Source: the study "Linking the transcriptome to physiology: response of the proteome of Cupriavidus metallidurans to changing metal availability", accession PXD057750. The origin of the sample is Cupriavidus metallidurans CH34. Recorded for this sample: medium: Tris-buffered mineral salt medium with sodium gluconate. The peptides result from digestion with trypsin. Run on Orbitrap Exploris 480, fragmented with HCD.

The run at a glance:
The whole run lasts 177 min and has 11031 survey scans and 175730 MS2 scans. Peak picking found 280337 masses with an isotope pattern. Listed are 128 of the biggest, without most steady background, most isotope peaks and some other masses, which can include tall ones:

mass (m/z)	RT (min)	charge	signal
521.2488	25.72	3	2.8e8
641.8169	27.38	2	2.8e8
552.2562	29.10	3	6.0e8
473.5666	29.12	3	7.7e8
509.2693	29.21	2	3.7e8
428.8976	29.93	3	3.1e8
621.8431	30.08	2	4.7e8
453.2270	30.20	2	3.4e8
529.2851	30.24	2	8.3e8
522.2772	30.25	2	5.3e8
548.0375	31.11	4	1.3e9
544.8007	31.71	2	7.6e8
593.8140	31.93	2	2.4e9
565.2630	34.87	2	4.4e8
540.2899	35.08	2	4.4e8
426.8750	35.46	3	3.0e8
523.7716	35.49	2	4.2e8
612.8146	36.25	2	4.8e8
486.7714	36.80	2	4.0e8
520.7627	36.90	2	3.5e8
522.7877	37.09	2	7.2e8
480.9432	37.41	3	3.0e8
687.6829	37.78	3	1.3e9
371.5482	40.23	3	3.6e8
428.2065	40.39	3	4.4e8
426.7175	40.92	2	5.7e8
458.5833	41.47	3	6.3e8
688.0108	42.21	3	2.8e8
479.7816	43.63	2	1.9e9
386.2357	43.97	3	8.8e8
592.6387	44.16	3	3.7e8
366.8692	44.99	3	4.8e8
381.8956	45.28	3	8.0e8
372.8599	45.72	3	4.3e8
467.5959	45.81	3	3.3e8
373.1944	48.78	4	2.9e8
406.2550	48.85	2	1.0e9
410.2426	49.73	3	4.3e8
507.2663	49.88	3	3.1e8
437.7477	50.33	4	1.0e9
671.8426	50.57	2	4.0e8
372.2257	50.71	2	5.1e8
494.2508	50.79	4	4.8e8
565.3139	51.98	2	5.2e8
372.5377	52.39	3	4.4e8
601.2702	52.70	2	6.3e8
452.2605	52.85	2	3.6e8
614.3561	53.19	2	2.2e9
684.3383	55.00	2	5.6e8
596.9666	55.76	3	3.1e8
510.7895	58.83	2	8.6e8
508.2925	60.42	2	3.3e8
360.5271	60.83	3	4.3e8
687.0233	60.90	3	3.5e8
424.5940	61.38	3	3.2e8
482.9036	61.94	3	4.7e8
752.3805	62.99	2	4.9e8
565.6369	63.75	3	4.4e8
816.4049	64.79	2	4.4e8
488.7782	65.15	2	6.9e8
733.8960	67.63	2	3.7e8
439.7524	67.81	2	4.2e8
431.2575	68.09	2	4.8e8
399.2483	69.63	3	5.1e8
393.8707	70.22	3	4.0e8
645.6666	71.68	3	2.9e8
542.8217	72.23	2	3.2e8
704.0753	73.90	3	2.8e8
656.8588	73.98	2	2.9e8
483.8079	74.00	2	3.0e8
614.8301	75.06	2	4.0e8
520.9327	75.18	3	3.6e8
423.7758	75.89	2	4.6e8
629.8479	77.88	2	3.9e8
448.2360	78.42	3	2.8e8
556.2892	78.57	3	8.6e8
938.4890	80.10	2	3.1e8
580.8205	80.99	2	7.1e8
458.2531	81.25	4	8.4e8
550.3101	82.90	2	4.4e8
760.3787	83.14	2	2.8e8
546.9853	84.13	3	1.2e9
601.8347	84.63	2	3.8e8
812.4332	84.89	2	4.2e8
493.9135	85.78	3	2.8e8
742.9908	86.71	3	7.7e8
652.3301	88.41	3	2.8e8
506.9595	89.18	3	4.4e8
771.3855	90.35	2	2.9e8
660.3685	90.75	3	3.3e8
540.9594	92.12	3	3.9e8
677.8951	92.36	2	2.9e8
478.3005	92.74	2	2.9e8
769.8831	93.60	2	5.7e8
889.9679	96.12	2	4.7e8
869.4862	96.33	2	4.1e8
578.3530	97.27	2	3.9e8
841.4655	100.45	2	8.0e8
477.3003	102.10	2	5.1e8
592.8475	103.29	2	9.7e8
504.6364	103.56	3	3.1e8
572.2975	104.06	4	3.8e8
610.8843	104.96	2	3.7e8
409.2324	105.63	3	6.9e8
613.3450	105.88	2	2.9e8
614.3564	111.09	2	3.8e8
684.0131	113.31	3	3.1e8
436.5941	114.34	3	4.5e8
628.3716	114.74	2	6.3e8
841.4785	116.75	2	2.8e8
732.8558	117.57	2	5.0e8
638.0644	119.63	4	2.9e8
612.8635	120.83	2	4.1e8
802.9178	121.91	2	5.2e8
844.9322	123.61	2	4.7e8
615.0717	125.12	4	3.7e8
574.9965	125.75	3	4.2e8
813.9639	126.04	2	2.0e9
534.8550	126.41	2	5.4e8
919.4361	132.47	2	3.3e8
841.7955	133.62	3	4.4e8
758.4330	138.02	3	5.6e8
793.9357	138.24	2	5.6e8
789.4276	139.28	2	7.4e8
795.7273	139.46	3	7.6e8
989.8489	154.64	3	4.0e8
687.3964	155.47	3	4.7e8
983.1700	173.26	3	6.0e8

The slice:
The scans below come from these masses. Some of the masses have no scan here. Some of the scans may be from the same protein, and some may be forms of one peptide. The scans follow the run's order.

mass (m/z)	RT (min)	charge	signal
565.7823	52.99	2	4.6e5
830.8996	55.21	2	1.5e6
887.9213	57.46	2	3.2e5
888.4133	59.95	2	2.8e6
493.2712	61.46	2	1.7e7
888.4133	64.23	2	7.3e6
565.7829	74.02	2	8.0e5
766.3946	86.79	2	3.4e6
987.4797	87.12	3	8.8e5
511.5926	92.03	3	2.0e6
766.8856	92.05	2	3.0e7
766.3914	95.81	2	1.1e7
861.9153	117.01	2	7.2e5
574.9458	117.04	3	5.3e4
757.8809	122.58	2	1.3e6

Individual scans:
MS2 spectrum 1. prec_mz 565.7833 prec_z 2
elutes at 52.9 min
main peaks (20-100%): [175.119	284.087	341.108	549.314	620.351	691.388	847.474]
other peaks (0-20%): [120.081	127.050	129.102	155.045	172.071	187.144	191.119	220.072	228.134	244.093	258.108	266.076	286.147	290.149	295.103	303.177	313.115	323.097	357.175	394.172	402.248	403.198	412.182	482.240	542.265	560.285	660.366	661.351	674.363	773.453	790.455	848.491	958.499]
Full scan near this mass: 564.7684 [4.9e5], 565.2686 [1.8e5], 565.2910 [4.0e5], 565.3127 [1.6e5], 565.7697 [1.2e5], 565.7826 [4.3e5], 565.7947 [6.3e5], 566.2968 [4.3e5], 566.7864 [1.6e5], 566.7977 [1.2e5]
Candidate: GN[Ammonia-loss]EGVAAFVQR
Conf.: likely
Not ruled out: none close
Protein: Phosphate-binding protein PstS (pstS, Q1LLB2), if the peptide is right
Marked peaks: y1 175.119, y2 303.177, y3 402.248, y4 549.314, y5 620.351, y6 691.388, y7 790.455, y8 847.474, b2 155.045, b3 284.087, b4 341.108, y2-NH3 286.147, y6-NH3 674.363, b3-H2O 266.076, b4-H2O 323.097, a2 127.050, a4 313.115, internal VQ 228.134, internal AAF 290.149, internal EGVA 357.175, Imm-F 120.081

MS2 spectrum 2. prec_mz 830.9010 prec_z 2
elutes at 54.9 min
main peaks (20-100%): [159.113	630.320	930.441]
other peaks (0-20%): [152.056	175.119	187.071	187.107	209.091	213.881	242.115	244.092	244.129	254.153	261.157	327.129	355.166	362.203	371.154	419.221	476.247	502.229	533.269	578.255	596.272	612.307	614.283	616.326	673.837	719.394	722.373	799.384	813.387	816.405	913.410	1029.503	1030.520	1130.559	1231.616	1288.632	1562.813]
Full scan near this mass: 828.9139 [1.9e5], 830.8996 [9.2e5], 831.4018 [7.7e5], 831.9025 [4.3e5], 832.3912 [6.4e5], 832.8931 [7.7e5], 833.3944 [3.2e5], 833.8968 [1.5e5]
Candidate: SVGEGTTVNWPGGGTGGK
Conf.: confident
Not ruled out: none close
Protein: Phosphate-binding protein PstS (pstS, Q1LLB2)
Marked peaks: y3 261.157, y4 362.203, y5 419.221, y6 476.247, y7 533.269, y8 630.320, y9 816.405, y10 930.441, y11 1029.503, y12 1130.559, y13 1231.616, y14 1288.632, b2 187.107, b3 244.129, y8-H2O 612.307, y9-NH3 799.384, y10-NH3 913.410, b4-H2O 355.166, b7-H2O 614.283, a2 159.113, internal GE 187.071, internal GEG 244.092

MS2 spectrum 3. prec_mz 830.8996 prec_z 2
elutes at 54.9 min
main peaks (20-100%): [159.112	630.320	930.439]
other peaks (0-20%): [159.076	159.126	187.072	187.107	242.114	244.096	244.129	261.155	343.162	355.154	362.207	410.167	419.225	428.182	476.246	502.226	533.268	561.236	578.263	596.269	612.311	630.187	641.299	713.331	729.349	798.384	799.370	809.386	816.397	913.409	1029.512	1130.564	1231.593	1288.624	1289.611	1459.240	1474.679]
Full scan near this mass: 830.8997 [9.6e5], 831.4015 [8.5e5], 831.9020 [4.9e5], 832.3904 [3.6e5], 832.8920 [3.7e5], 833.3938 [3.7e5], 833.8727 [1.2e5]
Same precursor as scan 2 and at about the same time. Shared peaks include that scan's y7, y8, y9, y10, y11, y12, y13 and y14.
Candidate: SVGEGTTVNWPGGGTGGK
Conf.: confident
Not ruled out: none close
Protein: Phosphate-binding protein PstS (pstS, Q1LLB2)
Marked peaks: y3 261.155, y4 362.207, y5 419.225, y6 476.246, y7 533.268, y8 630.320, y9 816.397, y10 930.439, y11 1029.512, y12 1130.564, y13 1231.593, y14 1288.624, y16 1474.679, b2 187.107, b3 244.129, y8-H2O 612.311, y9-H2O 798.384, y9-NH3 799.370, y10-NH3 913.409, y16-NH3++ 729.349, a2 159.112, internal GT 159.076, internal GE 187.072, internal VGEG 343.162

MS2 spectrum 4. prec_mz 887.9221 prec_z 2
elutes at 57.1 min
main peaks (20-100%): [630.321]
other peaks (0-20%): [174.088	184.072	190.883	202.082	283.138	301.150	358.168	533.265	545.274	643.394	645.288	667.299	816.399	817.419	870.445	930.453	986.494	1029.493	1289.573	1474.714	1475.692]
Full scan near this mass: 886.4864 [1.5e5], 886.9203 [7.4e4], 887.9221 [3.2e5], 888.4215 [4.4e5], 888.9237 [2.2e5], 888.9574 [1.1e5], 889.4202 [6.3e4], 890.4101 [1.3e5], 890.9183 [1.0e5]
Compared with scan 2, this peptide measures about 114.04 Da heavier. The peaks in common include that scan's y7, y8, y9, y10 and y11. Shifted by that mass: scan 2's b2 to 301.150 (b3 here), b3 to 358.168 (b4 here).
Candidate: NSVGEGTTVNWPGGGTGGK
Conf.: confident
Not ruled out: none close
Protein: Phosphate-binding protein PstS (pstS, Q1LLB2)
Marked peaks: y7 533.265, y8 630.321, y9 816.399, y10 930.453, y11 1029.493, y16 1474.714, b2 202.082, b3 301.150, b4 358.168, b7 645.288, b2-H2O 184.072, b3-H2O 283.138, a2 174.088

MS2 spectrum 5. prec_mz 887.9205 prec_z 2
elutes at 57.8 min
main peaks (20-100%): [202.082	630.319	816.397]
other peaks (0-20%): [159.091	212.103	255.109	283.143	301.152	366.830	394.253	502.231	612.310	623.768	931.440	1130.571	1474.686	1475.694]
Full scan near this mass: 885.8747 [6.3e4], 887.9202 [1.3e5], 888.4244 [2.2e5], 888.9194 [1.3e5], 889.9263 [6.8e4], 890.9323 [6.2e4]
Same precursor as scan 4. Recurring here: scan 4's b2, b3, y8, y9 and y16.
Candidate: NSVGEGTTVNWPGGGTGGK
Conf.: probable
Not ruled out: none close
Protein: Phosphate-binding protein PstS (pstS, Q1LLB2)
Marked peaks: y8 630.319, y9 816.397, y12 1130.571, y16 1474.686, b2 202.082, b3 301.152, y8-H2O 612.310, b3-H2O 283.143, internal PGG 212.103, Imm-W 159.091, y16 M+1 1475.694

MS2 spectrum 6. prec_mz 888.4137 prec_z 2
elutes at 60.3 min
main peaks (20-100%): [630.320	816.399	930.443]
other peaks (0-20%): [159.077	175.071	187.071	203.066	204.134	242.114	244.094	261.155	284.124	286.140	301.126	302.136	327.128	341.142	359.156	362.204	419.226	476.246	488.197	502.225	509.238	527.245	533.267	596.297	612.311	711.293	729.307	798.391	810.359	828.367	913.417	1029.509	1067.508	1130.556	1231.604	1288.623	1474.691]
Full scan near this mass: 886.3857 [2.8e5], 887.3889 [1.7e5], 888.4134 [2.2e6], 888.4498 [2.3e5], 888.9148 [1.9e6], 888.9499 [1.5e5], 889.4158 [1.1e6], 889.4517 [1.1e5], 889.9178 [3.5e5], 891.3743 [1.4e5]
Compared with scan 4, the neutral mass is about 0.98 Da heavier. Recurring here: scan 4's y7, y8, y9, y10, y11 and y16. Moved by the same mass: that scan's b2 to 203.066, b3 to 302.136, b4 to 359.156.
Candidate: N[Deamidated]SVGEGTTVNWPGGGTGGK
Conf.: confident
Not ruled out: none close
Protein: Phosphate-binding protein PstS (pstS, Q1LLB2)
Marked peaks: y2 204.134, y3 261.155, y4 362.204, y5 419.226, y6 476.246, y7 533.267, y8 630.320, y9 816.399, y10 930.443, y11 1029.509, y12 1130.556, y13 1231.604, y14 1288.623, y16 1474.691, b2 203.066, b3 302.136, b4 359.156, b5 488.197, y8-H2O 612.311, y9-H2O 798.391, y10-NH3 913.417, b3-H2O 284.124, b4-H2O 341.142, b8-H2O 729.307, b9-H2O 828.367, a2 175.071, internal GT 159.077, internal GE 187.071, internal GEG 244.094, internal VGE 286.140, internal NW 301.126

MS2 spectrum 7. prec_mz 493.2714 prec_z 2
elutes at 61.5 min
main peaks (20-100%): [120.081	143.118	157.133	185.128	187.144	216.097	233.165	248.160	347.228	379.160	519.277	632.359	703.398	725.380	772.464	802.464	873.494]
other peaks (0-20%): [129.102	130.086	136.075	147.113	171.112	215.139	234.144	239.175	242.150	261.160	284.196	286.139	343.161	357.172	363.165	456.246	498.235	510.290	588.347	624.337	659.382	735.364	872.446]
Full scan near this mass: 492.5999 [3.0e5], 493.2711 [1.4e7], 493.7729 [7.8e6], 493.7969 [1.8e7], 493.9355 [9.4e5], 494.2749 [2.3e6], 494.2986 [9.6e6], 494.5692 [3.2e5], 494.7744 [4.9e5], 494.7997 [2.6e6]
Candidate: IFTNYLSK
Conf.: confident
Not ruled out: none close
Protein: Phosphate-binding protein PstS (pstS, Q1LLB2)
Marked peaks: y1 147.113, y2 234.144, y3 347.228, y4 510.290, y5 624.337, y6 725.380, y7 872.446, b2 261.160, y1-H2O 129.102, y1-NH3 130.086, b6-NH3 735.364, a2 233.165, internal FTN 363.165, internal TNY 379.160, Imm-F 120.081, Imm-Y 136.075

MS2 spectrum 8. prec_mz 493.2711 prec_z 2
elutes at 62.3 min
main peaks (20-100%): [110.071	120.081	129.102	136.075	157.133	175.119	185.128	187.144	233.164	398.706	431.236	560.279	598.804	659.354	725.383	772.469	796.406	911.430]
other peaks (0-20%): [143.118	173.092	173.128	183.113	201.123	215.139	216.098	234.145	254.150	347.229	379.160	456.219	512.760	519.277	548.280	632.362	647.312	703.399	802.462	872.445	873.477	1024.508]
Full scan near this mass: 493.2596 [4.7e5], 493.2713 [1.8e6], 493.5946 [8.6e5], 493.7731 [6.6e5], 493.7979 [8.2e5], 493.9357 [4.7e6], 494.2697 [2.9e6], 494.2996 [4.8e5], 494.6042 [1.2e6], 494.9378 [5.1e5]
The same precursor as scan 7. Shared peaks include scan 7's y2, y3, y6 and y7.
Candidate: IFTNYLSK
Conf.: likely
Not ruled out: none close
Protein: Phosphate-binding protein PstS (pstS, Q1LLB2), if the peptide is right
Marked peaks: y2 234.145, y3 347.229, y6 725.383, y7 872.445, y1-H2O 129.102, a2 233.164, Imm-F 120.081, Imm-Y 136.075

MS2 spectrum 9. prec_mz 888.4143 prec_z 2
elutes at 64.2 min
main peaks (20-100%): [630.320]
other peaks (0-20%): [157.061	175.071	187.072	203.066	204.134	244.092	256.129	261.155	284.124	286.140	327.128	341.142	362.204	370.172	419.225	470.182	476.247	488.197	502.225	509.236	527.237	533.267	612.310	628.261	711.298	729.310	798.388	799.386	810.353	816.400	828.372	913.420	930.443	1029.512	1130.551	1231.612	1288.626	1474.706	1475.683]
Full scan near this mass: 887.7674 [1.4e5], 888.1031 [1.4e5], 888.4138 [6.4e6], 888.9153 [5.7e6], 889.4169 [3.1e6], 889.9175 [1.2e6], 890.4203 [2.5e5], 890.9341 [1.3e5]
The same precursor as scan 6, but 4 min later. Shared peaks include that scan's y7, y8, y9, y10, y11, y12, y13 and y14.
Candidate: N[Deamidated]SVGEGTTVNWPGGGTGGK
Conf.: confident
Not ruled out: none close
Protein: Phosphate-binding protein PstS (pstS, Q1LLB2)
Marked peaks: y2 204.134, y3 261.155, y4 362.204, y5 419.225, y6 476.247, y7 533.267, y8 630.320, y9 816.400, y10 930.443, y11 1029.512, y12 1130.551, y13 1231.612, y14 1288.626, b2 203.066, b5 488.197, y8-H2O 612.310, y9-H2O 798.388, y10-NH3 913.420, b3-H2O 284.124, b4-H2O 341.142, b7-H2O 628.261, b8-H2O 729.310, b9-H2O 828.372, a2 175.071, internal GE 187.072, internal GEG 244.092, internal VGE 286.140, internal PGGGT 370.172

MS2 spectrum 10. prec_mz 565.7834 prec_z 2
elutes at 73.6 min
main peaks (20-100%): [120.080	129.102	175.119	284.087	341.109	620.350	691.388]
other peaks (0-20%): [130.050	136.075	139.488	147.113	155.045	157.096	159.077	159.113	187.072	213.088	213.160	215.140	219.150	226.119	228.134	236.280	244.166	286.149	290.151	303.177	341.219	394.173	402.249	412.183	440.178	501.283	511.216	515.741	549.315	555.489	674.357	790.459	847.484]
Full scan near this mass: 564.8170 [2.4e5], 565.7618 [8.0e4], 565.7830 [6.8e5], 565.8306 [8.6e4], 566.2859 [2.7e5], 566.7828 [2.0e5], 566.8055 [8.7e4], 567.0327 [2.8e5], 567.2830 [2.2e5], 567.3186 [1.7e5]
Candidate: GN[Ammonia-loss]EGVAAFVQR
Conf.: likely
Not ruled out: none close
Protein: Phosphate-binding protein PstS (pstS, Q1LLB2), if the peptide is right
Marked peaks: y1 175.119, y2 303.177, y3 402.249, y4 549.315, y5 620.350, y6 691.388, y7 790.459, y8 847.484, b2 155.045, b3 284.087, b4 341.109, b5 440.178, b6 511.216, y2-NH3 286.149, y6-NH3 674.357, a5 412.183, internal GV-CO 129.102, internal GV 157.096, internal EG-CO 159.077, internal EG 187.072, internal VQ 228.134, internal AAF 290.151, Imm-F 120.080

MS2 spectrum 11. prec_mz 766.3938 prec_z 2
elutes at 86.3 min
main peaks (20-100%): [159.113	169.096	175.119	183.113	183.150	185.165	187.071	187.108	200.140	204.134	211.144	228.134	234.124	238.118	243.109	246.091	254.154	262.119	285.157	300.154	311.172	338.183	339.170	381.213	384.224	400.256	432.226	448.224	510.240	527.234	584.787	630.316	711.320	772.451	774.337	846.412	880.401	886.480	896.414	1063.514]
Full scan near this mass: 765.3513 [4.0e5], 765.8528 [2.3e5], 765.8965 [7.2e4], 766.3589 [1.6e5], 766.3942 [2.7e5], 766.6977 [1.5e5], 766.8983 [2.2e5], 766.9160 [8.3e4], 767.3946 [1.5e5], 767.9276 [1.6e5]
Candidate: LNGAIGYVEYAYAK
Conf.: probable
Not ruled out: none close
Protein: Phosphate-binding protein PstS (pstS, Q1LLB2)
Marked peaks: y3 381.213, y9 1063.514, b2 228.134, b3 285.157, b4-H2O 338.183, b4-NH3 339.170, a2 200.140, internal NGA 243.109

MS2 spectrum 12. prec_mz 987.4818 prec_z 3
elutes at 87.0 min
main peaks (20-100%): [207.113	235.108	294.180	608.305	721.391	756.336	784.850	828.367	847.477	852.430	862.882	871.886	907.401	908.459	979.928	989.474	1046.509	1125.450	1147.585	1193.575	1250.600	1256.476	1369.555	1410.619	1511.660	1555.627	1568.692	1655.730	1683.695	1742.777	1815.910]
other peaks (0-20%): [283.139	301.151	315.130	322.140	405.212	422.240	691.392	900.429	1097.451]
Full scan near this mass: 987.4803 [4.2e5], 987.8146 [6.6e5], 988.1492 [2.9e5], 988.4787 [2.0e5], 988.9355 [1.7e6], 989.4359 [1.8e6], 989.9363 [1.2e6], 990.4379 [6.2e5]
Candidate: NSVGEGTTVNWPGGGTGGK[Carbamidomethyl]GNEGVAAFVQR
Conf.: unlikely
Not ruled out: none close
Protein: Phosphate-binding protein PstS (pstS, Q1LLB2), if the peptide is right
Marked peaks: y6 691.392, y8 847.477, y11 1147.585, y19 1815.910, y19++ 908.459, b3 301.151, b3-H2O 283.139, b9-NH3 828.367

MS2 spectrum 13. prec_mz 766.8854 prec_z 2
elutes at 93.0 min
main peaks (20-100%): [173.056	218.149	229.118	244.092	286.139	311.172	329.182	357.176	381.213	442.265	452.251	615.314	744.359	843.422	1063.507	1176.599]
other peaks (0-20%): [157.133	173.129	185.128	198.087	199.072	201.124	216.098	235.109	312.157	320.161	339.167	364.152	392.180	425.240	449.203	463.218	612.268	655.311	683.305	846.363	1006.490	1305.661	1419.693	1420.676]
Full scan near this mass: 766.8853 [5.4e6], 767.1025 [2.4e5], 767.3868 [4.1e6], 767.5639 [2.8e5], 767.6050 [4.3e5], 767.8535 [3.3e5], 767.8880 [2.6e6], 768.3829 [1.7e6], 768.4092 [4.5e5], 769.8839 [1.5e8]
Against scan 11, the neutral mass is about 0.98 Da heavier. Shared peaks include scan 11's y3 and y9. Moved by the same mass: that scan's b2 to 229.118, b3 to 286.139.
Candidate: LN[Deamidated]GAIGYVEYAYAK
Conf.: confident
Not ruled out: none close
Protein: Phosphate-binding protein PstS (pstS, Q1LLB2)
Marked peaks: y2 218.149, y3 381.213, y4 452.251, y5 615.314, y6 744.359, y7 843.422, y8 1006.490, y9 1063.507, y10 1176.599, y13 1419.693, b2 229.118, b3 286.139, b4 357.176, b4-H2O 339.167, a2 201.124, a4 329.182, internal AI-CO 157.133, internal N[Deamidated]G 173.056, internal AI 185.128, internal YA 235.109, internal N[Deamidated]GA 244.092, internal GYV 320.161, internal EYA 364.152, internal YVE 392.180, internal GYVE 449.203, internal VEYA 463.218

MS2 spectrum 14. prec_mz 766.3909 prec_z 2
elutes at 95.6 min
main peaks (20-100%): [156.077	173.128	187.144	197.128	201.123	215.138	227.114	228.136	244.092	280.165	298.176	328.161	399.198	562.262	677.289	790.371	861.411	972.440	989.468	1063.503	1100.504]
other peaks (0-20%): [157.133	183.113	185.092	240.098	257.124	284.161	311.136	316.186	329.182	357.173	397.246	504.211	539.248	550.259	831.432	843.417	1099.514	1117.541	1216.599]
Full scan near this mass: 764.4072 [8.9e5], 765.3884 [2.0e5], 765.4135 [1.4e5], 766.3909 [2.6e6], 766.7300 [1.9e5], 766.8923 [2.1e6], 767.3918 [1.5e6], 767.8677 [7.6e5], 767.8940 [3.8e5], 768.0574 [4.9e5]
Candidate: LNGAIGYVEYAYAK
Conf.: possible
Not ruled out: none close
Protein: Phosphate-binding protein PstS (pstS, Q1LLB2), if the peptide is right
Marked peaks: y7 843.417, y9 1063.503, b2 228.136, y2-NH3 201.123, y8-NH3 989.468

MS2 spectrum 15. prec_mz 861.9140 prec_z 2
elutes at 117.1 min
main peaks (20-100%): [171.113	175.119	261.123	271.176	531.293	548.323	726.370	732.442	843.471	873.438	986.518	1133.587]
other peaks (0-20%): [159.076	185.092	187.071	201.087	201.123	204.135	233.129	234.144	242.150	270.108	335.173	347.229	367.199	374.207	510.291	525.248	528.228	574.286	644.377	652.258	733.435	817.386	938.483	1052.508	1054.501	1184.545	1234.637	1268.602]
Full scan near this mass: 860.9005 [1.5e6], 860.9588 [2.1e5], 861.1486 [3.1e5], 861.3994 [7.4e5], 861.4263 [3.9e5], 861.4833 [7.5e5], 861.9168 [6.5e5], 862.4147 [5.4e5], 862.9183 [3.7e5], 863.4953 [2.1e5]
Against scan 7, the neutral mass is about 737.29 Da heavier. Recurring here: scan 7's y2, y3 and y4.
Candidate: ADGSGTTFIFTN[Deamidated]YLSK
Conf.: confident
Not ruled out: none close
Protein: Phosphate-binding protein PstS (pstS, Q1LLB2)
Marked peaks: y2 234.144, y3 347.229, y4 510.291, y6 726.370, y7 873.438, y8 986.518, y9 1133.587, y10 1234.637, b2 187.071, y15-H2O++ 817.386, a2 159.076

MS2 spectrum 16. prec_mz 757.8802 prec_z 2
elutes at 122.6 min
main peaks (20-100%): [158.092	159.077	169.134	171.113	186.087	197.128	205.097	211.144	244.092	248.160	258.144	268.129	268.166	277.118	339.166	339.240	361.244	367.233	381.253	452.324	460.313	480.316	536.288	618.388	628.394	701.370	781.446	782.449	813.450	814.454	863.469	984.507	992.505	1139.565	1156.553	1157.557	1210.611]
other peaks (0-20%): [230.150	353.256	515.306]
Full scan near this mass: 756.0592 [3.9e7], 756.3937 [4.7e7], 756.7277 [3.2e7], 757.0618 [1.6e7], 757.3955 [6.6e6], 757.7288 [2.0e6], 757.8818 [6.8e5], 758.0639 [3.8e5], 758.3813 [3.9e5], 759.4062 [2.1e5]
Candidate: unidentified

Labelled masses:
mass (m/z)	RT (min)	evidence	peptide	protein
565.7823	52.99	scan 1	GN[Ammonia-loss]EGVAAFVQR (uncertain)	pstS, if the peptide is right
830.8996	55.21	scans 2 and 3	SVGEGTTVNWPGGGTGGK	pstS
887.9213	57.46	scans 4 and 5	NSVGEGTTVNWPGGGTGGK	pstS
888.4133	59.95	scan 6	N[Deamidated]SVGEGTTVNWPGGGTGGK	pstS
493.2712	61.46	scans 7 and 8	IFTNYLSK	pstS
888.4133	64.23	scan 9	N[Deamidated]SVGEGTTVNWPGGGTGGK	pstS
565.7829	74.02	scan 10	GN[Ammonia-loss]EGVAAFVQR (uncertain)	pstS, if the peptide is right
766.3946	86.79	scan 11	LNGAIGYVEYAYAK	pstS
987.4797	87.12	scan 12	NSVGEGTTVNWPGGGTGGK[Carbamidomethyl]GNEGVAAFVQR (only a guess)	pstS, if the peptide is right
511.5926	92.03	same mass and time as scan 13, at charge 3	LN[Deamidated]GAIGYVEYAYAK	pstS
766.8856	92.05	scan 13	LN[Deamidated]GAIGYVEYAYAK	pstS
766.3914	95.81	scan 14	LNGAIGYVEYAYAK (uncertain)	pstS, if the peptide is right
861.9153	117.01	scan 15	ADGSGTTFIFTN[Deamidated]YLSK	pstS
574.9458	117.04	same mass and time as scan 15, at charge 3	ADGSGTTFIFTN[Deamidated]YLSK	pstS
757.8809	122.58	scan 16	unknown	-

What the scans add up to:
- Scans 2, 3, 4, 5, 6, 7, 9, 11, 13 and 15: 5 peptides of Phosphate-binding protein PstS (pstS, Q1LLB2). These scans cover residues 157-172, 179-197 and 209-222 of its 343 residues. Scans 1, 8, 10, 12 and 14 may belong here too.